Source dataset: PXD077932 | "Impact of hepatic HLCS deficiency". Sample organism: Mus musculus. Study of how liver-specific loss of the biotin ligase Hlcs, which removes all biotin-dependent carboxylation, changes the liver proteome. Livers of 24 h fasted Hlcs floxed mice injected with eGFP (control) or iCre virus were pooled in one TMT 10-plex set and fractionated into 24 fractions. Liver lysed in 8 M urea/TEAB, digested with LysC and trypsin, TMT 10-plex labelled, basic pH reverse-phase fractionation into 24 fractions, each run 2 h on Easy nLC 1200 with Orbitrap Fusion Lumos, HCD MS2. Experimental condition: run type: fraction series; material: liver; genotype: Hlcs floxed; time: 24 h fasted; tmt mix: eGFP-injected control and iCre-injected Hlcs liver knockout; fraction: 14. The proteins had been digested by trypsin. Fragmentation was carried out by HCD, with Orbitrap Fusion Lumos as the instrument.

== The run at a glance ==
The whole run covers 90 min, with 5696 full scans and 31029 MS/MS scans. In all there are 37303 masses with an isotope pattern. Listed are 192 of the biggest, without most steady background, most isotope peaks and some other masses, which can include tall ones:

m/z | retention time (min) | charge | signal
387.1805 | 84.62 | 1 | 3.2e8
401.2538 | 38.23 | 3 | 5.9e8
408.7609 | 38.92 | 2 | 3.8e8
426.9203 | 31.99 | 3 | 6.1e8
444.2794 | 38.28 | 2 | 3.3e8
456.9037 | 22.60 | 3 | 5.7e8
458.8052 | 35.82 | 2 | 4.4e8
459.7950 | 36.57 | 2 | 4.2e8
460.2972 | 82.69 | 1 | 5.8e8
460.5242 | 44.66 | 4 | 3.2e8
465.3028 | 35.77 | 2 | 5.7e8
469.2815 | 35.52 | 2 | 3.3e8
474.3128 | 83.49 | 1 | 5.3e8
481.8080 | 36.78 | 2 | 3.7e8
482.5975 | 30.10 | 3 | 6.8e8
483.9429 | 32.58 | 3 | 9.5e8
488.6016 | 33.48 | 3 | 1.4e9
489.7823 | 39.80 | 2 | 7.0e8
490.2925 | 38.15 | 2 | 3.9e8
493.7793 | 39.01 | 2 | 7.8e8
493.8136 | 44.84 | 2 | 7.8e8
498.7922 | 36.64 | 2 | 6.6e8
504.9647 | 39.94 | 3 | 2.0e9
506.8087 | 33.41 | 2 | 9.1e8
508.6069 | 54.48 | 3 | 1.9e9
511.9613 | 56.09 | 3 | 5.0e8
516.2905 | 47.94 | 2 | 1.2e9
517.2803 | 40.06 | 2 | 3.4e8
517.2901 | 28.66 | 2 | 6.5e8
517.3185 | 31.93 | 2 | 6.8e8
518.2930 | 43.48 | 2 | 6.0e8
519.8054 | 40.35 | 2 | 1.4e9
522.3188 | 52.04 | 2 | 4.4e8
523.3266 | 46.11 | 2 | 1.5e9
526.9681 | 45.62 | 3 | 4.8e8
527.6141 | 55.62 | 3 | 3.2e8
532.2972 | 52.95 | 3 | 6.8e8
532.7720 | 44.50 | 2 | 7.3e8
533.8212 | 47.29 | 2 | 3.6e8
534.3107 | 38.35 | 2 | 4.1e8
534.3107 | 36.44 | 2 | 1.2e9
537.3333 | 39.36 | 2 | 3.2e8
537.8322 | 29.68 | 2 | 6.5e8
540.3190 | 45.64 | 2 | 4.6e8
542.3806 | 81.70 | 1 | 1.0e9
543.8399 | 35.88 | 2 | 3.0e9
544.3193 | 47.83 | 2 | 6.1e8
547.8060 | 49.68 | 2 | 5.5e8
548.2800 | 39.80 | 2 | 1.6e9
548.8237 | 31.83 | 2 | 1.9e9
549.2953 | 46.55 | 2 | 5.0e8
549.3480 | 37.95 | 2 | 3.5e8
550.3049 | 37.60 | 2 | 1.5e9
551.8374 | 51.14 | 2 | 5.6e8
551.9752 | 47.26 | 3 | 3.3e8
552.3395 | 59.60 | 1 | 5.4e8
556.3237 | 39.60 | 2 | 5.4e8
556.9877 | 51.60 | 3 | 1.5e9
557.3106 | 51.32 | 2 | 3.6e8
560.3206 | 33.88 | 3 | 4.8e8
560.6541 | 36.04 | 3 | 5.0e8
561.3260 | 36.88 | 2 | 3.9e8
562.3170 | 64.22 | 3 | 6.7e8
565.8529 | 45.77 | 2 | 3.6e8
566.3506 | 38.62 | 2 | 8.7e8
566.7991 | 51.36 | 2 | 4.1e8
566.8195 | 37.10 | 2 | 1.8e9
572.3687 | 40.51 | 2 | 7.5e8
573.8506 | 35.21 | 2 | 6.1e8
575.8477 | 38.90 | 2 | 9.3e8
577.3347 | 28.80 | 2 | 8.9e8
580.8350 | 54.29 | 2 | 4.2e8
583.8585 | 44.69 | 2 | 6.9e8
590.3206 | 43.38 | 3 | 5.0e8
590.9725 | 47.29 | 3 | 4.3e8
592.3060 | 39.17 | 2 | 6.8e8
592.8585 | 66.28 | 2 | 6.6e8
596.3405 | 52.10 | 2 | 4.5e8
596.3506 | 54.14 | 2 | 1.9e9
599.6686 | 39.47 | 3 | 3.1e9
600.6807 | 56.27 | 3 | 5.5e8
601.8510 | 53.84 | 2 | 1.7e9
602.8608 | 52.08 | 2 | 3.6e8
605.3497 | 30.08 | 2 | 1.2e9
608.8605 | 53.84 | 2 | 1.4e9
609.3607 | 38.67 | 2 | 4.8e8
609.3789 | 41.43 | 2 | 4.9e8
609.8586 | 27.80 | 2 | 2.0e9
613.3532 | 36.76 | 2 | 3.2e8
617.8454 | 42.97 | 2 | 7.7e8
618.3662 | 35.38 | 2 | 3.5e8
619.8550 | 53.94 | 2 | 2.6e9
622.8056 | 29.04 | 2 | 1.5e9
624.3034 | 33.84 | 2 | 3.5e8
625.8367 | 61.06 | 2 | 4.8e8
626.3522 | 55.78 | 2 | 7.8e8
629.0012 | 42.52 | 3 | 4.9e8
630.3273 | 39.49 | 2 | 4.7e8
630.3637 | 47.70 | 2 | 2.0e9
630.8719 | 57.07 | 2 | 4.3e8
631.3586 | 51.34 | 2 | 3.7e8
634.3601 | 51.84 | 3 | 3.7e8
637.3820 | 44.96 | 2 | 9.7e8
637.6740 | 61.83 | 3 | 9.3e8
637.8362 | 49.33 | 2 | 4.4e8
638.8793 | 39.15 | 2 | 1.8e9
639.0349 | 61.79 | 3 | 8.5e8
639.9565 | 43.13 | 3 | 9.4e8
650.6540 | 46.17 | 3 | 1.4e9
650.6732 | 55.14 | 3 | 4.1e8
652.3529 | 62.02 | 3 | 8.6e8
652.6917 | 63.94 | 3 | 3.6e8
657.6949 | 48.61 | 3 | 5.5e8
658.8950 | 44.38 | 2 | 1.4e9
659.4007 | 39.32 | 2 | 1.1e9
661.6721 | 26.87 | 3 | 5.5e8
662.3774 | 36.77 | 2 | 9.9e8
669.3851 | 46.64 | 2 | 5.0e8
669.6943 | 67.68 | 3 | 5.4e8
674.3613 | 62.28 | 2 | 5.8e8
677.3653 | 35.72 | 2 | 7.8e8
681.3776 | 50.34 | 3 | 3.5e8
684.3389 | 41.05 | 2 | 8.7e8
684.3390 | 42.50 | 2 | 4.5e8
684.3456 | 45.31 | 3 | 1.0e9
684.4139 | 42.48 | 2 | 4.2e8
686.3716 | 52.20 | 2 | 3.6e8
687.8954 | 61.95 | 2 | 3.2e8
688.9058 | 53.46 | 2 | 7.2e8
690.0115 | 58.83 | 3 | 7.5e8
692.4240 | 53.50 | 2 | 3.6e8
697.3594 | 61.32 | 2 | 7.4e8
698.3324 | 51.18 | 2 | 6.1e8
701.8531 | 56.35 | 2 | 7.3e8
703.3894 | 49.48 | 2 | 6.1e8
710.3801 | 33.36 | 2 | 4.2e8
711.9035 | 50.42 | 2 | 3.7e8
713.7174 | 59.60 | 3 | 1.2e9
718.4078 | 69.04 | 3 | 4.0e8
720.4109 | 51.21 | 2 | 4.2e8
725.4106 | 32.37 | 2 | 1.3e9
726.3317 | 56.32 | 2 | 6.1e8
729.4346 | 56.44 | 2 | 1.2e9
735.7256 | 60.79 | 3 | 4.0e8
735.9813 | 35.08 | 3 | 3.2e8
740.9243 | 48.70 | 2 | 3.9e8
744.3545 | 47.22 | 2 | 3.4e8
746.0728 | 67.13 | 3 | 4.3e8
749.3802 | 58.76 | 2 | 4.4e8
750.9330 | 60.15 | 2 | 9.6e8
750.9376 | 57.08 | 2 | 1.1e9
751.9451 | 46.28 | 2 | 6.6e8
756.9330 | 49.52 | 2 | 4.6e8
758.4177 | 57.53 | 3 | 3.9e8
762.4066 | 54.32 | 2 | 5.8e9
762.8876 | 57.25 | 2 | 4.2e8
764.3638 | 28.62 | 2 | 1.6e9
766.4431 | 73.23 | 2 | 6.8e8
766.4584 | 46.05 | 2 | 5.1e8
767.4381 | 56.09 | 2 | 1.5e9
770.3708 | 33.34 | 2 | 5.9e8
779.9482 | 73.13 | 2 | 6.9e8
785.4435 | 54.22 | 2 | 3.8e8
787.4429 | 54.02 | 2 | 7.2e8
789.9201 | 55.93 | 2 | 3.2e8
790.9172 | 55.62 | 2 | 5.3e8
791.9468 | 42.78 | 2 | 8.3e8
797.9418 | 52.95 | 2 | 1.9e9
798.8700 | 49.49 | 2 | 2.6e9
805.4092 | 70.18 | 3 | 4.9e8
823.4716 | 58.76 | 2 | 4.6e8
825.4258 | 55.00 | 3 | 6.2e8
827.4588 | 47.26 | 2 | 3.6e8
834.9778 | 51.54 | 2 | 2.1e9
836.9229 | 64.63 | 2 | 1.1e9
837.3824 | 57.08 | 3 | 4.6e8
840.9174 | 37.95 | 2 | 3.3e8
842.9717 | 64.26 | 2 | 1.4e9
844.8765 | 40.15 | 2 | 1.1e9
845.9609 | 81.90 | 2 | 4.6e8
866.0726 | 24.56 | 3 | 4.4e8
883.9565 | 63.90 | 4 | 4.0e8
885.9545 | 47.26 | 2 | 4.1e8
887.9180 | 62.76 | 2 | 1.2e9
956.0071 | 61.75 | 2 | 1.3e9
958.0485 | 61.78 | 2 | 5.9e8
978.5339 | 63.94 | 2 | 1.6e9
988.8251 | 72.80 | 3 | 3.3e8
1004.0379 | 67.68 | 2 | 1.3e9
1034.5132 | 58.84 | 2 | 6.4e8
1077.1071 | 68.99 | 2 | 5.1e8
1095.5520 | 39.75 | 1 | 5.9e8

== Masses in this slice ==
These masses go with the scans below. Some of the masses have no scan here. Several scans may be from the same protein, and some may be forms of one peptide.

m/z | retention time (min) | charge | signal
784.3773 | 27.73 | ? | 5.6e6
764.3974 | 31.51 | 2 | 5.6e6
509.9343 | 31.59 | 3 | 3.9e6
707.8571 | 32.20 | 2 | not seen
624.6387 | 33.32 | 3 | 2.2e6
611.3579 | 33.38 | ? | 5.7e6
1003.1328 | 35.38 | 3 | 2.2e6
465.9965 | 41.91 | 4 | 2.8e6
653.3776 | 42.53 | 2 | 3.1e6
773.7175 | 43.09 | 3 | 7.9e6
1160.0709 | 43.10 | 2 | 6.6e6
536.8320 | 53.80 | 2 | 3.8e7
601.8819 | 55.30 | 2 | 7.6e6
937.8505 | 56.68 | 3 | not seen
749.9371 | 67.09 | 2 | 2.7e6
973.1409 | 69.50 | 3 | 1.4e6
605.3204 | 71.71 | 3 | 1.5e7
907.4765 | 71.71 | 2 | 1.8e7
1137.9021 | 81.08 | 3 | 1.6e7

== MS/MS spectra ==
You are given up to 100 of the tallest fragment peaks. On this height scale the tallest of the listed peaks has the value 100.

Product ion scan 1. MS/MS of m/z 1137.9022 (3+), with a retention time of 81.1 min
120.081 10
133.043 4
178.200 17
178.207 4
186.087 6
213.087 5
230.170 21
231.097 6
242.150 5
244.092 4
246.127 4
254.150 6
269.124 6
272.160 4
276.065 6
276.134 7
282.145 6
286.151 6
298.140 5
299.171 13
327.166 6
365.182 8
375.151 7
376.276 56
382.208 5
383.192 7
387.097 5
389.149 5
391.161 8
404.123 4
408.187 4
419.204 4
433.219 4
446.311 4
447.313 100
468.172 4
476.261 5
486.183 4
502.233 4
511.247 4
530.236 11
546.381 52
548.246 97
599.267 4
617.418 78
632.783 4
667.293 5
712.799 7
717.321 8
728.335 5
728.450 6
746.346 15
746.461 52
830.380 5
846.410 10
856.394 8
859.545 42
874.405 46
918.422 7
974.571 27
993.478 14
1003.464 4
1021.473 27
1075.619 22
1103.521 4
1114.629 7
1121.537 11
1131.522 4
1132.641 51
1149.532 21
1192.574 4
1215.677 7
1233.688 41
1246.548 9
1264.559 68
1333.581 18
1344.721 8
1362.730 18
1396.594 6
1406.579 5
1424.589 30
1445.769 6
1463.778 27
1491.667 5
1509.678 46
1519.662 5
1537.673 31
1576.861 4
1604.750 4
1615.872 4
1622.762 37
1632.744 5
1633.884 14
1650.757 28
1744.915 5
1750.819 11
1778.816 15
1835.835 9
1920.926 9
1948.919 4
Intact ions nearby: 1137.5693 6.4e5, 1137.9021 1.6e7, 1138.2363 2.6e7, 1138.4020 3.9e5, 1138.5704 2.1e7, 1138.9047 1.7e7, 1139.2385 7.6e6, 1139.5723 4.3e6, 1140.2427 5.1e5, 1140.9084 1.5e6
Ion assignments:
m/z 447.313: y2
m/z 548.246: b4
m/z 617.418: y4
m/z 1264.559: b10
m/z 376.276: y1
m/z 746.461: y5
m/z 546.381: y3
m/z 1132.641: y9
m/z 1509.678: a12
m/z 874.405: b7
m/z 859.545: y6
m/z 1233.688: y10
m/z 1622.762: a13
m/z 1537.673: b12
m/z 1424.589: b11
m/z 1650.757: b13
m/z 1463.778: y12
m/z 974.571: y7
m/z 1021.473: b8
m/z 1075.619: y8
m/z 1149.532: b9
m/z 230.170: tag ion
m/z 1362.730: y11
m/z 746.346: b6
m/z 1778.816: b14
m/z 993.478: a8
m/z 1633.884: y14
m/z 299.171: internal IQG
m/z 1121.537: a9
m/z 530.236: b4-18
m/z 1750.819: a14
m/z 120.081: immonium F
m/z 846.410: a7
m/z 1246.548: b10-18
m/z 1920.926: a16
m/z 1835.835: b15
m/z 856.394: b7-18
m/z 391.161: internal FQD
m/z 1344.721: y11-18
m/z 717.321: internal PTQFQD
m/z 918.422: b15(2+)
m/z 712.799: b11(2+)
m/z 276.134: internal QF
m/z 375.151: internal TGTD
m/z 1114.629: y9-18
m/z 1215.677: y10-18
m/z 231.097: internal TE
m/z 286.151: b2
m/z 269.124: b2-17
m/z 1445.769: y12-18
m/z 254.150: internal GLT-18
m/z 728.450: y5-18
m/z 276.065: internal DC(+57.02)
m/z 1396.594: a11
m/z 327.166: internal PTQ
m/z 186.087: internal QG
m/z 1406.579: b11-18
m/z 213.087: internal DP
m/z 1632.744: b13-18
m/z 389.149: internal DC(+57.02)I
m/z 242.150: internal IQ
m/z 728.335: b6-18
m/z 1744.915: y15-17
m/z 1519.662: b12-18
m/z 244.092: internal QD
m/z 632.783: b10(2+)
m/z 1615.872: y14-18
m/z 433.219: b3
m/z 1003.464: b8-18
m/z 419.204: internal RFD
m/z 1131.522: b9-18
m/z 272.160: internal GLT
m/z 1576.861: y13
m/z 1948.919: b16
m/z 404.123: internal QDC(+57.02)
m/z 133.043: immonium C(cam)
m/z 502.233: b8-18(2+)
Best hit: ERFDPTQFQDC(+57.02)IIQGLTETGTDLEAVAK(+229.16)
How sure: firm
Source protein: eIF5-mimic protein 2 (Bzw1, Q9CQC6)

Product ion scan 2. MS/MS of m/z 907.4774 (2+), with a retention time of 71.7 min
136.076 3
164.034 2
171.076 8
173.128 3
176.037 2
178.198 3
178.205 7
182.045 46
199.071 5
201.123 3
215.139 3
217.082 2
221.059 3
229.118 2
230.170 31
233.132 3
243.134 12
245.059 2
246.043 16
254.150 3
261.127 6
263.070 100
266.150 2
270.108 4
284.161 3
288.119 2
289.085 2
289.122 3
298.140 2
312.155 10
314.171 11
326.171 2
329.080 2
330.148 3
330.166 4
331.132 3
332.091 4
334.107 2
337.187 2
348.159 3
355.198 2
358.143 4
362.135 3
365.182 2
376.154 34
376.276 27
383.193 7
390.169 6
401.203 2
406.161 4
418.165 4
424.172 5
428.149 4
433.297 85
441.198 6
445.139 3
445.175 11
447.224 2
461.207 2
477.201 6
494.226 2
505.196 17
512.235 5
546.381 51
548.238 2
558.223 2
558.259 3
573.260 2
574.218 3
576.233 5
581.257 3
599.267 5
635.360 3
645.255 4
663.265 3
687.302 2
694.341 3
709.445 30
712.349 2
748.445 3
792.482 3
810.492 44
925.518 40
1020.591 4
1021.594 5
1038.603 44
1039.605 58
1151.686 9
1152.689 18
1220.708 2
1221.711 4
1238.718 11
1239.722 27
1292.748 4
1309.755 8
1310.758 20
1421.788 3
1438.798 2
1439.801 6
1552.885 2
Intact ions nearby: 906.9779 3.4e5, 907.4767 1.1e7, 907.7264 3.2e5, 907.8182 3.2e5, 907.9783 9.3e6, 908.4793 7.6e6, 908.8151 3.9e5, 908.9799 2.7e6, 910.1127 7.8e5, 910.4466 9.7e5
Ion assignments:
m/z 263.070: b2
m/z 433.297: y2
m/z 546.381: y3
m/z 1038.603: y7
m/z 810.492: y5
m/z 925.518: y6
m/z 376.154: b3
m/z 230.170: tag ion
m/z 709.445: y4
m/z 376.276: y1
m/z 505.196: b4
m/z 243.134: internal LE
m/z 1238.718: y9
m/z 314.171: internal LEA
m/z 312.155: b3-64
m/z 1151.686: y8
m/z 1309.755: y10
m/z 441.198: b4-64
m/z 477.201: a4
m/z 390.169: internal M(+15.99)LE
m/z 261.127: internal M(+15.99)L
m/z 199.071: b2-64
m/z 512.235: b5-64
m/z 576.233: b5
m/z 599.267: b6-64
m/z 645.255: b6-18
m/z 330.166: internal LDT
m/z 1020.591: y7-18
m/z 358.143: b3-18
m/z 270.108: internal EAS-18
m/z 136.076: immonium Y
m/z 233.132: internal M(+15.99)L-28
m/z 348.159: a3
m/z 663.265: b6
m/z 792.482: y5-18
m/z 173.128: internal SI-28
m/z 215.139: internal LE-28
m/z 201.123: internal SI
m/z 461.207: internal M(+15.99)LEA
m/z 229.118: internal LD
m/z 288.119: internal EAS
m/z 401.203: internal LEAS
m/z 245.059: b2-18
m/z 548.238: a5
m/z 1438.798: y11
m/z 712.349: b7-64
m/z 1220.708: y9-18
m/z 558.223: b5-18
m/z 217.082: internal DT
Best hit: DM(+15.99)LEASILDTYLGK(+229.16)
How sure: firm
Source protein: T-complex protein 1 subunit theta (Cct8, P42932)

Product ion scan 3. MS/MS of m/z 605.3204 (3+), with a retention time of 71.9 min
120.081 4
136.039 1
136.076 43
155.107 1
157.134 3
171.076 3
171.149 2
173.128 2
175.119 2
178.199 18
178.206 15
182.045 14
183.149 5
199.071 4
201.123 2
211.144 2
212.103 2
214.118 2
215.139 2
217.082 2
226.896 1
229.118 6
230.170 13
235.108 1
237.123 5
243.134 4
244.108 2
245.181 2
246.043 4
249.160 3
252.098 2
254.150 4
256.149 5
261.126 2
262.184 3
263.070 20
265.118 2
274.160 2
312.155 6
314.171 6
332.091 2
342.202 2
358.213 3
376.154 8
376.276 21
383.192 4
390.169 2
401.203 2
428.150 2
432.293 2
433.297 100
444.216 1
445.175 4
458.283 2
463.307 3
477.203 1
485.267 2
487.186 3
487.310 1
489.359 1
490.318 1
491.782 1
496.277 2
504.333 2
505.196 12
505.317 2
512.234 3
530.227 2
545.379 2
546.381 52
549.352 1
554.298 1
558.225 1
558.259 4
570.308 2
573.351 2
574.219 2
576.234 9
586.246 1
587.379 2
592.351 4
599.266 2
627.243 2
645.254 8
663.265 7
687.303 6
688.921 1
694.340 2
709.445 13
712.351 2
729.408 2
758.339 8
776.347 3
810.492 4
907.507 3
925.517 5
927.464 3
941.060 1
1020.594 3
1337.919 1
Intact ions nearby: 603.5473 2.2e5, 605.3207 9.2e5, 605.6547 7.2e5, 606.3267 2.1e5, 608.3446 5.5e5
The same neutral mass as scan 2, in a different charge state and at about the same time. Shared peaks include that scan's b5, b6, y1, y2, y3, y4, y5 and y6.
Ion assignments:
m/z 433.297: y2
m/z 546.381: y3
m/z 136.076: immonium Y
m/z 376.276: y1
m/z 263.070: b2
m/z 230.170: tag ion
m/z 709.445: y4
m/z 505.196: b4
m/z 576.234: b5
m/z 376.154: b3
m/z 645.254: b6-18
m/z 758.339: b7-18
m/z 663.265: b6
m/z 312.155: b3-64
m/z 229.118: internal LD
m/z 314.171: internal LEA
m/z 925.517: y6
m/z 237.123: internal TY-28
m/z 199.071: b2-64
m/z 243.134: internal LE
m/z 810.492: y5
m/z 1020.594: y7-18
m/z 907.507: y6-18
m/z 776.347: b7
m/z 487.186: b4-18
m/z 512.234: b5-64
m/z 265.118: internal TY
m/z 401.203: internal LEAS
m/z 217.082: internal DT
m/z 342.202: internal ILD
m/z 201.123: internal SI
m/z 215.139: internal LE-28
m/z 261.126: internal M(+15.99)L
m/z 712.351: b7-64
m/z 173.128: internal SI-28
m/z 390.169: internal M(+15.99)LE
m/z 599.266: b6-64
m/z 477.203: a4
m/z 558.225: b5-18
Best hit: DM(+15.99)LEASILDTYLGK(+229.16)
How sure: firm
Source protein: T-complex protein 1 subunit theta (Cct8, P42932)

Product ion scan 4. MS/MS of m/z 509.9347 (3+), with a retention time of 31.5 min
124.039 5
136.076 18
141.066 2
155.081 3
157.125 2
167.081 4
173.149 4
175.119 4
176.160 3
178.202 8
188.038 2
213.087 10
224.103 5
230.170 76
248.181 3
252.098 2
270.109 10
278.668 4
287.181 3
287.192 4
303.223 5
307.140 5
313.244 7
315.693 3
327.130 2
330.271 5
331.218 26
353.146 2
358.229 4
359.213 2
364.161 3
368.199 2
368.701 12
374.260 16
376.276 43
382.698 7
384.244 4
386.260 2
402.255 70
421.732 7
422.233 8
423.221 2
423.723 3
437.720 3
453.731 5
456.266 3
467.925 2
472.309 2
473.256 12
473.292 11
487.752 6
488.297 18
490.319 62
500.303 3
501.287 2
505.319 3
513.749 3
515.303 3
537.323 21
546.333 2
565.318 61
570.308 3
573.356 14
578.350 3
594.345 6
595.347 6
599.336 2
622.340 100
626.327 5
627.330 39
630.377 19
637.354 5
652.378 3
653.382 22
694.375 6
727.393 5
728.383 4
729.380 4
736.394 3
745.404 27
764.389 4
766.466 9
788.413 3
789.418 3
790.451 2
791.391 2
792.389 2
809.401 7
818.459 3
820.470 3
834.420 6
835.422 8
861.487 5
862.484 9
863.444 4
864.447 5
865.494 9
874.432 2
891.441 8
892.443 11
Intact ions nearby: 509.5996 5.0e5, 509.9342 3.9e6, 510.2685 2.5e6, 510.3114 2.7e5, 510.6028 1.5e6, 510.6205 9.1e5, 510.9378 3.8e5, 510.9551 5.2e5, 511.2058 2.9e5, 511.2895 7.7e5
Ion assignments:
m/z 622.340: b4
m/z 230.170: tag ion
m/z 402.255: b2
m/z 490.319: y2
m/z 565.318: b3
m/z 376.276: y1
m/z 745.404: y5-64
m/z 331.218: b1
m/z 537.323: a3
m/z 630.377: y4-64
m/z 136.076: immonium Y
m/z 374.260: a2
m/z 573.356: y3-64
m/z 473.292: y2-17
m/z 213.087: internal PN(+0.98)
m/z 270.109: internal GPN(+0.98)
m/z 891.441: b7
m/z 809.401: y5
m/z 421.732: y6-64(2+)
m/z 694.375: y4
m/z 594.345: a4
m/z 834.420: b6
m/z 453.731: y6(2+)
m/z 637.354: y3
m/z 303.223: a1
m/z 863.444: a7
m/z 384.244: b2-18
m/z 155.081: internal GP
m/z 327.130: internal GPN(+0.98)G
m/z 472.309: y2-18
Best hit: (+229.16)-TAYGPN(+0.98)GM(+15.99)NK(+229.16)
How sure: firm
Source protein: T-complex protein 1 subunit theta (Cct8, P42932)

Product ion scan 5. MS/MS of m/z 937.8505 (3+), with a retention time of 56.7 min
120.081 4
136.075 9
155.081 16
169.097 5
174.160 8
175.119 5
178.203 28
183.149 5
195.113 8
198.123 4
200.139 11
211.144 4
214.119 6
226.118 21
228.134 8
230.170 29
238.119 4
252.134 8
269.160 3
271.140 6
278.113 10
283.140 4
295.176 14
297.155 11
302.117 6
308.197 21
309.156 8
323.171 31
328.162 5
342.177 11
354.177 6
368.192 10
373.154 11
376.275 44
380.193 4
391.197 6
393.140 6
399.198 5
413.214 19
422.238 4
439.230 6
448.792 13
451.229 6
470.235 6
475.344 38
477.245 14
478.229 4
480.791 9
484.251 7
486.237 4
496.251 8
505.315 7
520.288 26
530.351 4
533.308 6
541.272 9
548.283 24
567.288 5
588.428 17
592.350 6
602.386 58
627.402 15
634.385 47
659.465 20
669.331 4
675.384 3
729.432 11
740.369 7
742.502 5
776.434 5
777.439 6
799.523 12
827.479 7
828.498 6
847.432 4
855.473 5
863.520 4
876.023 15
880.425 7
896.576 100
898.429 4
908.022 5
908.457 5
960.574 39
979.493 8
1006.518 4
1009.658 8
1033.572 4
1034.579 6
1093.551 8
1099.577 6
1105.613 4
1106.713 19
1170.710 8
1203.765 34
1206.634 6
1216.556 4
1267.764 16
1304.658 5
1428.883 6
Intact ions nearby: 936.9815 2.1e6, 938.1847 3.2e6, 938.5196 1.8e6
Ion assignments:
m/z 896.576: y7-64
m/z 602.386: y10-64(2+)
m/z 634.385: y10(2+)
m/z 376.275: y1
m/z 960.574: y7
m/z 475.344: y2
m/z 1203.765: y10-64
m/z 323.171: internal PPGA
m/z 230.170: tag ion
m/z 226.118: internal PGA
m/z 308.197: internal PPL
m/z 659.465: y4
m/z 413.214: b6
m/z 1106.713: y9-64
m/z 588.428: y3
m/z 1267.764: y10
m/z 876.023: y17-64(2+)
m/z 477.245: internal PPGAPG
m/z 448.792: y7-64(2+)
m/z 799.523: y6-64
m/z 297.155: internal APGA
m/z 342.177: b5
m/z 373.154: internal PGM(+15.99)A
m/z 541.272: b8
m/z 480.791: y7(2+)
m/z 1170.710: y9
m/z 252.134: internal PPG
m/z 1009.658: y8-64
m/z 979.493: b13-18
m/z 740.369: b10
m/z 484.251: b7
m/z 880.425: b12-18
m/z 533.308: internal PGAPPL
m/z 302.117: internal PGM(+15.99)
m/z 1428.883: y13-64
m/z 271.140: b4
m/z 214.119: internal AAA
m/z 451.229: internal PGAPGA
m/z 742.502: y5-64
m/z 908.022: y17(2+)
m/z 328.162: internal AAGQ
m/z 863.520: y6
m/z 669.331: b9
m/z 486.237: internal PGM(+15.99)AI
m/z 283.140: internal GAPG
m/z 380.193: internal PGAPG
m/z 898.429: b12
Best hit: GAAAAAAGQAGTVPPGAPGAPPLPGM(+15.99)AIVK(+229.16)
How sure: firm
Source protein: Transcription intermediary factor 1-beta (Trim28, Q62318)

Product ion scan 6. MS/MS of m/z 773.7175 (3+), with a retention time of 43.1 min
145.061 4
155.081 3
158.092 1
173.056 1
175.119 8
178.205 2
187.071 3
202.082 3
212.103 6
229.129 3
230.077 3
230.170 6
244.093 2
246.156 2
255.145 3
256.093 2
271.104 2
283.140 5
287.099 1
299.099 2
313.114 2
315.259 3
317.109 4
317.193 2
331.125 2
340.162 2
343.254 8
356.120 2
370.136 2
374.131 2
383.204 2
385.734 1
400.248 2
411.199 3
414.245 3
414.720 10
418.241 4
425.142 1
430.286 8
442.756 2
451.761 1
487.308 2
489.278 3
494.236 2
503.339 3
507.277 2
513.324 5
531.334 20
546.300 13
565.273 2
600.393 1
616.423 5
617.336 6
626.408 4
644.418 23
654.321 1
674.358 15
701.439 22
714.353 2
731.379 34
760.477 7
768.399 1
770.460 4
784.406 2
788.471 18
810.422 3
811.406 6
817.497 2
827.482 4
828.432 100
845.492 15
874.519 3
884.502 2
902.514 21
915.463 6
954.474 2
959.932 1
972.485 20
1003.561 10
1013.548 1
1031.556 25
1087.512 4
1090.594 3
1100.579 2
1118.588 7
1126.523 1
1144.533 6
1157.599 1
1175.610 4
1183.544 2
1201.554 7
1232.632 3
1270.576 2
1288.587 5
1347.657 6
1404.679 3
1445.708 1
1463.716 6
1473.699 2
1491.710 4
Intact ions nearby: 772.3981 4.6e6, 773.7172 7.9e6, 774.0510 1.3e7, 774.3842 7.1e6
Ion assignments:
m/z 828.432: y10
m/z 731.379: y9
m/z 1031.556: b9
m/z 644.418: b4
m/z 701.439: b5
m/z 902.514: b8
m/z 972.485: y12
m/z 531.334: b3
m/z 788.471: b6
m/z 845.492: b7
m/z 674.358: y8
m/z 546.300: y6
m/z 1003.561: a9
m/z 414.720: y10(2+)
m/z 175.119: y1
m/z 430.286: b2
m/z 343.254: b1
m/z 1118.588: b10
m/z 1201.554: y15
m/z 760.477: a6
m/z 230.170: tag ion
m/z 915.463: y11
m/z 617.336: y7
m/z 212.103: internal PGG
m/z 1347.657: b13
m/z 1463.716: a15
m/z 1144.533: y14
m/z 811.406: y10-17
m/z 616.423: a4
m/z 513.324: b3-18
m/z 1288.587: y16
m/z 283.140: internal PGGA
m/z 1175.610: b11
m/z 317.109: internal SGGD
m/z 418.241: y4
m/z 1491.710: b15
m/z 626.408: b4-18
m/z 827.482: b7-18
m/z 1087.512: y13
m/z 145.061: internal GS
m/z 770.460: b6-18
m/z 503.339: a3
m/z 1404.679: b14
m/z 810.422: y10-18
m/z 411.199: internal PGGAGA
m/z 155.081: internal PG
m/z 1232.632: b12
m/z 1090.594: a10
m/z 489.278: y5
m/z 230.077: internal GGD
m/z 315.259: a1
m/z 874.519: a8
m/z 229.129: y2-17
m/z 187.071: internal GE
m/z 202.082: internal GSG
m/z 954.474: y12-18
m/z 246.156: y2
m/z 1100.579: b10-18
m/z 1183.544: y15-18
m/z 884.502: b8-18
m/z 317.193: y3
m/z 340.162: internal PGGAG
m/z 1473.699: b15-18
m/z 817.497: a7
m/z 244.093: internal GGE
m/z 714.353: y9-17
m/z 331.125: internal SGGE
m/z 1270.576: y16-18
m/z 158.092: y1-17
m/z 1157.599: b11-18
m/z 1126.523: y14-18
m/z 173.056: internal GD
m/z 1013.548: b9-18
m/z 287.099: internal GGDG
Best hit: (+229.16)-LSTLGSGGESGGDGSPGGAGATAAR
How sure: firm
Source protein: Membrane-associated progesterone receptor component 2 (Pgrmc2, Q80UU9)

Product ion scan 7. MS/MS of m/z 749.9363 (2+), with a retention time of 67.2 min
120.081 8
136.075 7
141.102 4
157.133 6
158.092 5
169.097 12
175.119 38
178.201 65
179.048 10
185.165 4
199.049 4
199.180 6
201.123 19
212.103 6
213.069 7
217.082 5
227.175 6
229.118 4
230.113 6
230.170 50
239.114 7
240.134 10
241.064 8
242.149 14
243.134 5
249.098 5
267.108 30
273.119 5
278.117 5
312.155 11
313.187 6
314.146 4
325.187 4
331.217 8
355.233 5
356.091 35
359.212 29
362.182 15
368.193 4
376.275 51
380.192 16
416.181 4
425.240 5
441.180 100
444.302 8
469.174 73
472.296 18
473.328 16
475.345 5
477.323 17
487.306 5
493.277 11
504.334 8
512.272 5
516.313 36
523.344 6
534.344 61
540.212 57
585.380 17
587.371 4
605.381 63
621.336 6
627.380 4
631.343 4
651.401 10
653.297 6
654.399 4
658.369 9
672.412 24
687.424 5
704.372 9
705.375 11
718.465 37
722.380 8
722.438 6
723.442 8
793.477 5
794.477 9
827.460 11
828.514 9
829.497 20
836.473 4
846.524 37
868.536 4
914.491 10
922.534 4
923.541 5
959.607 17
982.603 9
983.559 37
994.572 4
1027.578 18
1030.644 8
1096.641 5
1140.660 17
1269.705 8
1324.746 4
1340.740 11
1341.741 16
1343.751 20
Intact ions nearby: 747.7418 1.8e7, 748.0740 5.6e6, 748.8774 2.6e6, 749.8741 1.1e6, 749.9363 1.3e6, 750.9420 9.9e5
Ion assignments:
m/z 230.170: tag ion
m/z 175.119: y1
m/z 983.559: b7
m/z 516.313: y4
m/z 359.212: b1
m/z 672.412: b4
m/z 472.296: b2
m/z 1027.578: y9
m/z 1140.660: y10
m/z 585.380: b3
m/z 827.460: y7
m/z 914.491: y8
m/z 444.302: a2
m/z 331.217: a1
m/z 1096.641: b8
m/z 158.092: y1-17
m/z 273.119: y2-17
m/z 868.536: b6
m/z 631.343: y5
m/z 1324.746: b10
m/z 654.399: b4-18
Best hit: (+229.16)-EILSPVDIIDR
How sure: firm
Source protein: Phospholipid phosphatase 3 (Plpp3, Q99JY8)

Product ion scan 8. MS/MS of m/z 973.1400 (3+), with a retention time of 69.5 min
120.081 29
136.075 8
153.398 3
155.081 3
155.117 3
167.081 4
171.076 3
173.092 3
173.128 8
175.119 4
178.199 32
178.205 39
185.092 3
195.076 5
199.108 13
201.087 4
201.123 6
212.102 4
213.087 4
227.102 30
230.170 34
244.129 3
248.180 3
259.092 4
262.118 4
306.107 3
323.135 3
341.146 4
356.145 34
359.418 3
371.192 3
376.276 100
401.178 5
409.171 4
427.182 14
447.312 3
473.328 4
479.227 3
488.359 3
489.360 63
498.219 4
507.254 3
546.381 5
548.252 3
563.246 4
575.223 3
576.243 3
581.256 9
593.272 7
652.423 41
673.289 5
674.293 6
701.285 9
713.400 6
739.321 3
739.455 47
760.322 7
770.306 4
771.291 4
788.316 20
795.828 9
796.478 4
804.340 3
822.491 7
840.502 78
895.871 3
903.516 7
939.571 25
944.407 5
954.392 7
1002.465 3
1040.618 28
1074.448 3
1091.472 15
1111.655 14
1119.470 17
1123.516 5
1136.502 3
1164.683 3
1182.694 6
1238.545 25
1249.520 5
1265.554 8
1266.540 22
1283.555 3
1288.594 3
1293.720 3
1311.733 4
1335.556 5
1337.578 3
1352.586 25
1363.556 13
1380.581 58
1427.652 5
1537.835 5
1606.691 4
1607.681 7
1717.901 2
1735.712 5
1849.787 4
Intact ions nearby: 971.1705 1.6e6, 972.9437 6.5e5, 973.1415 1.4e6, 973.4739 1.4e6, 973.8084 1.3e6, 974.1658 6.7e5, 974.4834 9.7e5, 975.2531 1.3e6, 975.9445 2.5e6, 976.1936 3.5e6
Ion assignments:
m/z 376.276: y1
m/z 840.502: y5
m/z 489.360: y2
m/z 1380.581: b12
m/z 739.455: y4
m/z 652.423: y3
m/z 230.170: tag ion
m/z 356.145: internal PEE
m/z 227.102: internal PE
m/z 120.081: immonium F
m/z 1040.618: y7
m/z 939.571: y6
m/z 1238.545: a11
m/z 1352.586: a12
m/z 1266.540: b11
m/z 788.316: b7
m/z 1119.470: b10
m/z 1091.472: a10
m/z 1111.655: y8
m/z 427.182: internal PEEA
m/z 1363.556: b12-17
m/z 199.108: internal PE-28
m/z 701.285: b6
m/z 136.075: immonium Y
m/z 173.128: internal TV-28
m/z 954.392: b9-18
m/z 822.491: y5-18
m/z 593.272: internal PSFFN
m/z 760.322: a7
m/z 201.123: internal TV
m/z 1182.694: y9
m/z 673.289: a6
m/z 1735.712: b15
m/z 1537.835: y12
m/z 1249.520: b11-17
m/z 401.178: b3
m/z 262.118: internal FN
m/z 341.146: internal NPE
m/z 1311.733: y10
m/z 167.081: internal SP-18
m/z 201.087: internal EA
m/z 259.092: internal EE
m/z 498.219: internal PEEAA
m/z 771.291: b7-17
m/z 770.306: b7-18
m/z 212.102: internal NP
m/z 1293.720: y10-18
m/z 185.092: internal SP
m/z 739.321: b13(2+)
m/z 1164.683: y9-18
m/z 244.129: internal AAT
m/z 155.081: internal AT-18
m/z 173.092: internal AT
m/z 479.227: internal PSFF
m/z 323.135: internal NPE-18
Best hit: DEREGNSPSFFNPEEAATVTSYLK(+229.16)
How sure: firm
Source protein: Putative helicase MOV-10 (Mov10, P23249)

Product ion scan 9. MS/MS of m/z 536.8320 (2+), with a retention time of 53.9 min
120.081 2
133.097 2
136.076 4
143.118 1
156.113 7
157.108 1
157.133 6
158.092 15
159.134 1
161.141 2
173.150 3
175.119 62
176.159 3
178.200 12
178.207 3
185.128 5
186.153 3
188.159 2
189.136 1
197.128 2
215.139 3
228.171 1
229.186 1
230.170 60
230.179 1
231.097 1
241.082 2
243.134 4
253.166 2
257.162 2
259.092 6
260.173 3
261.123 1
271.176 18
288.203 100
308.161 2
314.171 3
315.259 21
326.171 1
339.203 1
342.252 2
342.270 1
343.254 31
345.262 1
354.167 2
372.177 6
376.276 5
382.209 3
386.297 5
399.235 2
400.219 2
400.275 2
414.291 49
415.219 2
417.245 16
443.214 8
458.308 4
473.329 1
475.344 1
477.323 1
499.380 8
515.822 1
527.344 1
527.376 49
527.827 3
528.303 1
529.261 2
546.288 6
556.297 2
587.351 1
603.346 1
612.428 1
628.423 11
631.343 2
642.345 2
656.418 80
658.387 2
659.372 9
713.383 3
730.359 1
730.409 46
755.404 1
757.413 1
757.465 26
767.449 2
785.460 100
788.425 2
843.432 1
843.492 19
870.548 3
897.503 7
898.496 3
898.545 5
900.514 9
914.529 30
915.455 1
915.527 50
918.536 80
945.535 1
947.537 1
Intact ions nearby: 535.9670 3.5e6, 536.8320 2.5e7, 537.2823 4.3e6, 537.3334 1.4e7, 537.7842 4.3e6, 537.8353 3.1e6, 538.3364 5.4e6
Ion assignments:
m/z 288.203: y2
m/z 785.460: b5
m/z 656.418: b4
m/z 175.119: y1
m/z 230.170: tag ion
m/z 414.291: b2
m/z 527.376: b3
m/z 730.409: y6
m/z 343.254: b1
m/z 757.465: a5
m/z 315.259: a1
m/z 271.176: y2-17
m/z 417.245: y3
m/z 158.092: y1-17
m/z 628.423: a4
m/z 659.372: y5
m/z 443.214: internal AIEE
m/z 499.380: a3
m/z 259.092: internal EE
m/z 157.133: internal AI-28
m/z 546.288: y4
m/z 372.177: internal IEE
m/z 185.128: internal AI
m/z 386.297: a2
m/z 898.545: b6
m/z 243.134: internal IE
m/z 314.171: internal AIE
m/z 870.548: a6
m/z 215.139: internal IE-28
m/z 713.383: y6-17
m/z 527.827: prec-18(2+)
m/z 400.219: y3-17
m/z 241.082: internal EE-18
m/z 767.449: b5-18
m/z 529.261: y4-17
m/z 399.235: y3-18
m/z 642.345: y5-17
m/z 354.167: internal IEE-18
m/z 157.108: y1-18
m/z 231.097: internal EE-28
Best hit: (+229.16)-IAIEEIR
How sure: good
Competing matches: (+229.16)-LALEELR, speculative
Source protein: Acyl-CoA dehydrogenase family member 11 (Acad11, Q80XL6) (or a close relative)

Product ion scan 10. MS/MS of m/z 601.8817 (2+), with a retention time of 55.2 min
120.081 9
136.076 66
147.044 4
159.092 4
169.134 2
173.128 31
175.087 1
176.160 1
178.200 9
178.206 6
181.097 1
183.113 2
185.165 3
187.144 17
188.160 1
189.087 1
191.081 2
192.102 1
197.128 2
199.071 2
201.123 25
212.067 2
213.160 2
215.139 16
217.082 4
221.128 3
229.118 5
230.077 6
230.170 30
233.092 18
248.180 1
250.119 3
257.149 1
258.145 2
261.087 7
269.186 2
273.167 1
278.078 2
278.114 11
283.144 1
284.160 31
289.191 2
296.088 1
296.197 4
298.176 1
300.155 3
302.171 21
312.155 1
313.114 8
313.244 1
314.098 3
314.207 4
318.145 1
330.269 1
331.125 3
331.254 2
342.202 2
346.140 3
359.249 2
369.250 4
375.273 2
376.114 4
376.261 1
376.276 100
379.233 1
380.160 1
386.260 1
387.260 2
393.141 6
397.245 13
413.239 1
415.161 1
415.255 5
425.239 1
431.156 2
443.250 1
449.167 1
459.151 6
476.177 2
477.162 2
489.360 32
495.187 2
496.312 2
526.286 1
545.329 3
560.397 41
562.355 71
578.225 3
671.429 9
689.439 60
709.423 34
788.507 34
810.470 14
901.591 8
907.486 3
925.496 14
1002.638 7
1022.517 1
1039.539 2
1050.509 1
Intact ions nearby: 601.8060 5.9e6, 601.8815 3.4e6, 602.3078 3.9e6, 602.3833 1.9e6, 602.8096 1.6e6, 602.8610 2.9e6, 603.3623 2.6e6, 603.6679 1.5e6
Ion assignments:
m/z 376.276: y1
m/z 689.439: y4
m/z 560.397: y3
m/z 788.507: y5
m/z 489.360: y2
m/z 284.160: b3-18
m/z 173.128: a2
m/z 230.170: tag ion
m/z 201.123: b2
m/z 302.171: b3
m/z 187.144: internal TL-28
m/z 215.139: internal TL
m/z 397.245: b4-18
m/z 671.429: y4-18
m/z 901.591: y6
m/z 1002.638: y7
m/z 229.118: internal VE
m/z 415.255: b4
m/z 314.207: internal VTL
m/z 296.197: internal VTL-18
m/z 300.155: internal VEA
m/z 185.165: internal LV-28
m/z 359.249: y1-17
m/z 183.113: b2-18
m/z 387.260: a4
m/z 213.160: internal LV
m/z 197.128: internal TL-18
m/z 342.202: internal LVE
m/z 496.312: b5-18
m/z 413.239: internal LVEA
m/z 443.250: internal TLVE
Best hit: TVTLVEAIK(+229.16)
How sure: firm
Source protein: Putative helicase MOV-10 (Mov10, P23249)

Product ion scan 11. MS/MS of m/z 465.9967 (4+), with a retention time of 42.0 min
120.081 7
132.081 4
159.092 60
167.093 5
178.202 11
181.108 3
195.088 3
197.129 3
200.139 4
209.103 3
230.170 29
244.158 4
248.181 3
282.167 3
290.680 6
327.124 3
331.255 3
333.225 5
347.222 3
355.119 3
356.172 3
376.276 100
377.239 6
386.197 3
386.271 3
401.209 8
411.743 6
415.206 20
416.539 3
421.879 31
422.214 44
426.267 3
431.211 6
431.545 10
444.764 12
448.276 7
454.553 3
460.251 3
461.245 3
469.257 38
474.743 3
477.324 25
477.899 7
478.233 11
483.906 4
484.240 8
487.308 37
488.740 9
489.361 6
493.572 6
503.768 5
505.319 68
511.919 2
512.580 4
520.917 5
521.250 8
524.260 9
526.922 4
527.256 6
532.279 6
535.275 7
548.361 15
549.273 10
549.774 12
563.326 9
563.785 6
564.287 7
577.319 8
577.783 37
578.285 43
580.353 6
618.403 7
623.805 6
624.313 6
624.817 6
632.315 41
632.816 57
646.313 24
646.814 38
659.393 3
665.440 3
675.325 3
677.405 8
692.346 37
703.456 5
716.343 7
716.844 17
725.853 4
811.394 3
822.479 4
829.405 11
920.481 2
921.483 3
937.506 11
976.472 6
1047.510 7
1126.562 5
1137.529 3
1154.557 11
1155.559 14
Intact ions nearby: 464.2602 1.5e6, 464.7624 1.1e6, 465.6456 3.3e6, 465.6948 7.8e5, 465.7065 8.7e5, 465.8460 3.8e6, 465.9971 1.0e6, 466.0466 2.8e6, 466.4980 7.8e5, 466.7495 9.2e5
Ion assignments:
m/z 376.276: y1
m/z 692.346: b4
m/z 230.170: tag ion
m/z 477.324: y2
m/z 415.206: b5(2+)
m/z 548.361: y3
m/z 829.405: b5
m/z 524.260: b7(2+)
m/z 488.740: b6(2+)
m/z 577.319: b3
m/z 677.405: y4
m/z 120.081: immonium F
m/z 1047.510: b7
m/z 448.276: b2
m/z 976.472: b6
m/z 377.239: b1
m/z 659.393: y4-18
m/z 811.394: b5-18
m/z 356.172: internal HFA
Best hit: (+229.16)-FAEDHFAHEATK(+229.16)
How sure: firm
Source protein: Spectrin alpha chain, erythrocytic 1 (Spta1, P08032)

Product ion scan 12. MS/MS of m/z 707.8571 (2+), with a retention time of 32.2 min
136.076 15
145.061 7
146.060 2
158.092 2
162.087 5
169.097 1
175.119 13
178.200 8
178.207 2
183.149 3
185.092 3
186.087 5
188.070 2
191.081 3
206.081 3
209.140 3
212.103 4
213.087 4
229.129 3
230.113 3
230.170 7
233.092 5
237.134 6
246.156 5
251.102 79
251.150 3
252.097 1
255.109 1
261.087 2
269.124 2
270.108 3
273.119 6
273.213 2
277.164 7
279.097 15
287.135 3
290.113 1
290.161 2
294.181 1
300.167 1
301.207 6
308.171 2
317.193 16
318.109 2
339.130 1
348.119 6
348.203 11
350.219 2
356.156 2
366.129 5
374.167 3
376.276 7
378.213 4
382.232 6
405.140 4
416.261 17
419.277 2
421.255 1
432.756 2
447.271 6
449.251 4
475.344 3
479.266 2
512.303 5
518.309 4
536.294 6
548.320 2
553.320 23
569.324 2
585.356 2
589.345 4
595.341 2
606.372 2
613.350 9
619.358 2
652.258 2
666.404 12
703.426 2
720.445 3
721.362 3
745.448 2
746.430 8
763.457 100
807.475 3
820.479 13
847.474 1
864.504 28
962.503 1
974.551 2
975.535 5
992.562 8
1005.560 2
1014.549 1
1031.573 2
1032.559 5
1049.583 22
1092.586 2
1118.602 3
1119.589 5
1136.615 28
Ion assignments:
m/z 763.457: y7
m/z 251.102: a2
m/z 864.504: y8
m/z 1136.615: y11
m/z 553.320: y5
m/z 1049.583: y10
m/z 416.261: y4
m/z 317.193: y3
m/z 136.076: immonium Y
m/z 279.097: b2
m/z 175.119: y1
m/z 666.404: y6
m/z 348.203: internal PLH
m/z 746.430: y7-17
m/z 992.562: y9
m/z 145.061: internal SG
m/z 237.134: internal HV
m/z 273.119: internal SGQ
m/z 348.119: b3-18
m/z 447.271: internal PLHV
m/z 536.294: y5-17
m/z 382.232: y7(2+)
m/z 366.129: b3
m/z 975.535: y9-17
m/z 186.087: internal GQ
m/z 246.156: y2
m/z 1119.589: y11-17
m/z 1032.559: y10-17
m/z 518.309: internal PLHVA
m/z 449.251: internal TPLH
m/z 212.103: internal QT-18
m/z 589.345: internal PLHVAA
m/z 405.140: b4-18
m/z 209.140: internal HV-28
m/z 230.113: internal QT
m/z 229.129: y2-17
m/z 374.167: internal SGQT
m/z 1118.602: y11-18
m/z 251.150: internal LH
m/z 287.135: internal GQT
m/z 1031.573: y10-18
m/z 350.219: internal LHV
m/z 652.258: b6
m/z 974.551: y9-18
m/z 308.171: internal HVA
m/z 158.092: y1-17
m/z 269.124: internal GQT-18
m/z 261.087: b2-18
m/z 432.756: y8(2+)
m/z 421.255: internal LHVA
m/z 255.109: internal SGQ-18
m/z 300.167: y3-17
m/z 847.474: y8-17
Best hit: DYSGQTPLHVAAR
How sure: firm
Source protein: 60 kDa lysophospholipase (Aspg, A0JNU3)

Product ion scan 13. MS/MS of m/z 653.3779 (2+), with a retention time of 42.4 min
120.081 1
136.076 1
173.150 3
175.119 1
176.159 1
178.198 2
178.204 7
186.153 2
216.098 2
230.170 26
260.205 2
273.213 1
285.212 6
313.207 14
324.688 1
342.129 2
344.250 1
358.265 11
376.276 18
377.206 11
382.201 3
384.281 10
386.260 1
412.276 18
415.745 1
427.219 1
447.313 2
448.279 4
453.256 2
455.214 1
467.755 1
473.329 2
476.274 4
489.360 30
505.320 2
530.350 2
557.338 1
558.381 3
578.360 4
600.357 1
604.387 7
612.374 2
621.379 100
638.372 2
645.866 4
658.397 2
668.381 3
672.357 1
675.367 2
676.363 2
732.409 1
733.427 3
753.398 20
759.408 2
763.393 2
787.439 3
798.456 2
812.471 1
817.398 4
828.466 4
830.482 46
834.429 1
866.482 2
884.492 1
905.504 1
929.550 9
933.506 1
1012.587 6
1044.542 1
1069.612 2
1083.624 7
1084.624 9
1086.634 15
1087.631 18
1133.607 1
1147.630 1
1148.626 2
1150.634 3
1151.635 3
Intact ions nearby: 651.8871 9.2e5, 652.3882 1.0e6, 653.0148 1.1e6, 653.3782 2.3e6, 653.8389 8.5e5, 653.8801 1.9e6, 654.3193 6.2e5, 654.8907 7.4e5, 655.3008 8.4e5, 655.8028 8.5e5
Ion assignments:
m/z 621.379: prec-64(2+)
m/z 830.482: y5
m/z 489.360: y2
m/z 230.170: tag ion
m/z 753.398: b5-64
m/z 412.276: b2-64
m/z 376.276: y1
m/z 377.206: b1
m/z 358.265: y1-18
m/z 929.550: y6
m/z 604.387: y3
m/z 476.274: b2
m/z 817.398: b5
m/z 448.279: a2
m/z 733.427: y4
m/z 342.129: internal PED
m/z 866.482: b6-64
m/z 638.372: b4-64
m/z 415.745: y5(2+)
m/z 812.471: y5-18
m/z 455.214: internal PEDI
Best hit: (+229.16)-M(+15.99)VPEDIK(+229.16)
How sure: firm
Source protein: Putative helicase MOV-10 (Mov10, P23249)

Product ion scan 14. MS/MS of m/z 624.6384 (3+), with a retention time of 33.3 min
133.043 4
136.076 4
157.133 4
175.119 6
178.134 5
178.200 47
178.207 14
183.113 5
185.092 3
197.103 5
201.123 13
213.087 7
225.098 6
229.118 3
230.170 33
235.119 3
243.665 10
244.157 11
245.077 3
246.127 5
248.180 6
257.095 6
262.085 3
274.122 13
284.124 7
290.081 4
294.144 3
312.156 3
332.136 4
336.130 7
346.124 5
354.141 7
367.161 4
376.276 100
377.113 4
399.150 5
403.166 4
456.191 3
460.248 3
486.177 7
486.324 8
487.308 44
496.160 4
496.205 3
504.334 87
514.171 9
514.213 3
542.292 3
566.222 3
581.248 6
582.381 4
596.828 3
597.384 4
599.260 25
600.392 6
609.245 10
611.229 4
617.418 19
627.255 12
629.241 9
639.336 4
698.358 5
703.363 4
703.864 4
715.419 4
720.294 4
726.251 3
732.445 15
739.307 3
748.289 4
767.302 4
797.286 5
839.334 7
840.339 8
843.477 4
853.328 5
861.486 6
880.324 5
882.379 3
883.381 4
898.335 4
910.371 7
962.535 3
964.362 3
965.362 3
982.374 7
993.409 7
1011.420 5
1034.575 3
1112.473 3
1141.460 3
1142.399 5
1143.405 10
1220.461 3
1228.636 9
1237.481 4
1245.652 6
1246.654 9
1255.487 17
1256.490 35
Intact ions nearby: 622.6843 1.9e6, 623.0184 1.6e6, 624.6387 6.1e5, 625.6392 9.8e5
Ion assignments:
m/z 376.276: y1
m/z 504.334: y2
m/z 487.308: y2-17
m/z 230.170: tag ion
m/z 599.260: a5
m/z 617.418: y3
m/z 1255.487: b11
m/z 732.445: y4
m/z 201.123: internal DL-28
m/z 274.122: b2
m/z 627.255: b5
m/z 244.157: y2-17(2+)
m/z 609.245: b5-18
m/z 514.171: internal C(+57.02)ESH
m/z 1228.636: y9-17
m/z 629.241: internal PDATED
m/z 486.324: y2-18
m/z 839.334: b7
m/z 993.409: b9-18
m/z 284.124: internal PDA
m/z 213.087: internal PD
m/z 910.371: b8
m/z 354.141: internal ESH
m/z 336.130: internal ESH-18
m/z 225.098: internal SH
m/z 600.392: y3-17
m/z 861.486: y5
m/z 1245.652: y9
m/z 197.103: internal SH-28
m/z 346.124: internal TED
m/z 1011.420: b9
m/z 246.127: a2
m/z 377.113: internal C(+57.02)ES
m/z 290.081: internal C(+57.02)E
m/z 715.419: y4-17
m/z 403.166: b3
m/z 133.043: immonium C(cam)
m/z 843.477: y5-18
m/z 1237.481: b11-18
m/z 235.119: internal HP
m/z 245.077: internal ED
m/z 882.379: a8
m/z 185.092: internal PD-28
m/z 962.535: y6
m/z 262.085: internal C(+57.02)E-28
m/z 229.118: internal DL
m/z 514.213: internal PDATE
Best hit: LC(+57.02)ESHPDATEDLQK(+229.16)
How sure: firm
Source protein: Spectrin alpha chain, erythrocytic 1 (Spta1, P08032)

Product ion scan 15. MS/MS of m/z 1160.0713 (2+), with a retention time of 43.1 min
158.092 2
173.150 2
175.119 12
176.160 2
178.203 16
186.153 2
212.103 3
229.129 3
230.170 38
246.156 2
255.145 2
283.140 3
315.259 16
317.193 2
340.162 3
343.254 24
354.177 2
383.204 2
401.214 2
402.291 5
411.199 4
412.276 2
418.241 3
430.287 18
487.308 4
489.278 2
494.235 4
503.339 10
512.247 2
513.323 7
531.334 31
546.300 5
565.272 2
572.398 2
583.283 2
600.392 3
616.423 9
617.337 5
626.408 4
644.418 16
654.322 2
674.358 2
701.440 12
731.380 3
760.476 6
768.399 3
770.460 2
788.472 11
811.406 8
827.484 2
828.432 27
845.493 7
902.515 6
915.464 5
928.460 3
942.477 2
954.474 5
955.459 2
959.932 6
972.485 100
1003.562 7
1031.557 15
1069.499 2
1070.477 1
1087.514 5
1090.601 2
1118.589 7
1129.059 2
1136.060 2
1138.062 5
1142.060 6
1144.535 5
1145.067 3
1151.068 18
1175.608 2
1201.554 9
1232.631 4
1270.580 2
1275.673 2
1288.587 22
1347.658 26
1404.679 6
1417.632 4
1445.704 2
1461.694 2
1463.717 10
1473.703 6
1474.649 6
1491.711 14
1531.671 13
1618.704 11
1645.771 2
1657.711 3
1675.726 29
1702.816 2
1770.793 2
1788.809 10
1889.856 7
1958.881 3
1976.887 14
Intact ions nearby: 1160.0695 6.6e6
The same neutral mass as scan 6, in a different charge state and at about the same time. The peaks in common include scan 6's y9, y10, y11, y12, y13, y14, y15 and y16.
Ion assignments:
m/z 972.485: y12
m/z 230.170: tag ion
m/z 531.334: b3
m/z 1675.726: y21
m/z 828.432: y10
m/z 1347.658: b13
m/z 343.254: b1
m/z 1288.587: y16
m/z 430.287: b2
m/z 1151.068: prec-18(2+)
m/z 315.259: a1
m/z 644.418: b4
m/z 1031.557: b9
m/z 1491.711: b15
m/z 1976.887: y24
m/z 1531.671: y19
m/z 701.440: b5
m/z 175.119: y1
m/z 1618.704: y20
m/z 788.472: b6
m/z 503.339: a3
m/z 1788.809: y22
m/z 1463.717: a15
m/z 1201.554: y15
m/z 616.423: a4
m/z 811.406: y10-17
m/z 1889.856: y23
m/z 513.323: b3-18
m/z 1118.589: b10
m/z 1003.562: a9
m/z 845.493: b7
m/z 1473.703: b15-18
m/z 1404.679: b14
m/z 902.515: b8
m/z 1474.649: y18
m/z 760.476: a6
m/z 915.464: y11
m/z 402.291: a2
m/z 546.300: y6
m/z 617.337: y7
m/z 1087.514: y13
m/z 1144.535: y14
m/z 954.474: y12-18
m/z 626.408: b4-18
m/z 1417.632: y17
m/z 1232.631: b12
m/z 411.199: internal PGGAGA
m/z 212.103: internal PGG
m/z 229.129: y2-17
m/z 283.140: internal PGGA
m/z 418.241: y4
m/z 340.162: internal PGGAG
m/z 731.380: y9
m/z 1657.711: y21-18
m/z 1958.881: y24-18
m/z 317.193: y3
m/z 158.092: y1-17
m/z 674.358: y8
m/z 489.278: y5
m/z 1069.499: y13-18
m/z 955.459: y12-17
m/z 1175.608: b11
m/z 1770.793: y22-18
m/z 1270.580: y16-18
m/z 770.460: b6-18
m/z 1702.816: b18
m/z 401.214: y4-17
m/z 412.276: b2-18
m/z 827.484: b7-18
m/z 246.156: y2
m/z 1090.601: a10
m/z 1070.477: y13-17
Best hit: (+229.16)-LSTLGSGGESGGDGSPGGAGATAAR
How sure: firm
Source protein: Membrane-associated progesterone receptor component 2 (Pgrmc2, Q80UU9)

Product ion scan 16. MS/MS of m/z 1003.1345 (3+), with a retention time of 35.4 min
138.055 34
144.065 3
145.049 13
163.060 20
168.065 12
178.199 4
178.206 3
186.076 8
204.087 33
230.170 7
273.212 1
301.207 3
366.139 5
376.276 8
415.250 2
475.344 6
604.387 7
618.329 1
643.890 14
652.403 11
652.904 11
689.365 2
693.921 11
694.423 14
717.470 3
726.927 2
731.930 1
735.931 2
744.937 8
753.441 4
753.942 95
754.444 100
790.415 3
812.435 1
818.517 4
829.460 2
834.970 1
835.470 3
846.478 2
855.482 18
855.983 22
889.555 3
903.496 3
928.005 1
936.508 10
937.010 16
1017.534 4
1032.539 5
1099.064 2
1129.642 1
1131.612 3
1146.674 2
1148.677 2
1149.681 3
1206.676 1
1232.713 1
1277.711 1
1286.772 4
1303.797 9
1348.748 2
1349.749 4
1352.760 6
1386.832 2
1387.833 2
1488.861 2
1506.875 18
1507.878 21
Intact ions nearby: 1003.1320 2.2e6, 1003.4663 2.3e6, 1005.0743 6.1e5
Ion assignments:
m/z 754.444: Y1(2+) iso1
m/z 753.942: Y1(2+)
m/z 138.055: HexNAc fragment
m/z 204.087: HexNAc
m/z 855.983: Y2(2+) iso1
m/z 1507.878: Y1 iso1
m/z 1506.875: Y1
m/z 855.482: Y2(2+)
m/z 937.010: Y3(2+) iso1
m/z 168.065: HexNAc-2H2O
m/z 652.904: Y0(2+) iso1
m/z 652.403: Y0(2+)
m/z 936.508: Y3(2+)
m/z 1303.797: Y0
m/z 186.076: HexNAc-H2O
m/z 376.276: y1
m/z 604.387: y3
m/z 230.170: tag ion
m/z 475.344: y2
m/z 366.139: HexHexNAc
m/z 1017.534: Y4(2+)
m/z 818.517: y5
m/z 144.065: HexNAc fragment
m/z 301.207: b1
m/z 717.470: y4
m/z 889.555: y6
m/z 829.460: b6
m/z 415.250: b2
m/z 273.212: a1
m/z 812.435: b6-17
Best hit: (+229.16)-AN(+1702.58)ATIEVK(+229.16) via the M+1 peak
How sure: good
Source protein: Neuroplastin (Nptn, P97300)

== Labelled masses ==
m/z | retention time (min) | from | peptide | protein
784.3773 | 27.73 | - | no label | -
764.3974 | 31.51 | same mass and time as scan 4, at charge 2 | (+229.16)-TAYGPN(+0.98)GM(+15.99)NK(+229.16) | Cct8
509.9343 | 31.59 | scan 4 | (+229.16)-TAYGPN(+0.98)GM(+15.99)NK(+229.16) | Cct8
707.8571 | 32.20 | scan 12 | DYSGQTPLHVAAR | Aspg
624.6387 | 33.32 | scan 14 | LC(+57.02)ESHPDATEDLQK(+229.16) | Spta1
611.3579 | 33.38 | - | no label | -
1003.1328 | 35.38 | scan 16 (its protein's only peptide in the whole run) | (+229.16)-AN(+1702.58)ATIEVK(+229.16) via the M+1 peak | Nptn (rests on one peptide)
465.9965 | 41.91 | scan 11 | (+229.16)-FAEDHFAHEATK(+229.16) | Spta1
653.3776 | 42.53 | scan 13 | (+229.16)-M(+15.99)VPEDIK(+229.16) | Mov10
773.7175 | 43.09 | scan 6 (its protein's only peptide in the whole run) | (+229.16)-LSTLGSGGESGGDGSPGGAGATAAR | Pgrmc2 (rests on one peptide)
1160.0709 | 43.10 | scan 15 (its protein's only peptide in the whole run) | (+229.16)-LSTLGSGGESGGDGSPGGAGATAAR | Pgrmc2 (rests on one peptide)
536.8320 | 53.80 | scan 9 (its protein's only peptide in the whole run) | (+229.16)-IAIEEIR | Acad11 (or a close relative) (rests on one peptide)
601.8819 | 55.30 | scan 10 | TVTLVEAIK(+229.16) | Mov10
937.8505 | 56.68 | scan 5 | GAAAAAAGQAGTVPPGAPGAPPLPGM(+15.99)AIVK(+229.16) | Trim28
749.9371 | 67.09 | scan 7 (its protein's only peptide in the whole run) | (+229.16)-EILSPVDIIDR | Plpp3 (rests on one peptide)
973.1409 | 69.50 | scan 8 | DEREGNSPSFFNPEEAATVTSYLK(+229.16) | Mov10
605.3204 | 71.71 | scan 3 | DM(+15.99)LEASILDTYLGK(+229.16) | Cct8
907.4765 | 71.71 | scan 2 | DM(+15.99)LEASILDTYLGK(+229.16) | Cct8
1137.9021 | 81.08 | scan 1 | ERFDPTQFQDC(+57.02)IIQGLTETGTDLEAVAK(+229.16) | Bzw1

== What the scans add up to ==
- Scans 2, 3 and 4: 2 peptides of T-complex protein 1 subunit theta (Cct8, P42932). These scans cover residues 45-54 and 491-504 of its 548 residues.
- Scans 8, 10 and 13: 3 peptides of Putative helicase MOV-10 (Mov10, P23249). These scans cover residues 532-540, 588-594 and 786-809 of its 1004 residues.
- Scans 11 and 14: 2 peptides of Spectrin alpha chain, erythrocytic 1 (Spta1, P08032). These scans cover residues 117-128 and 1247-1260 of its 2415 residues.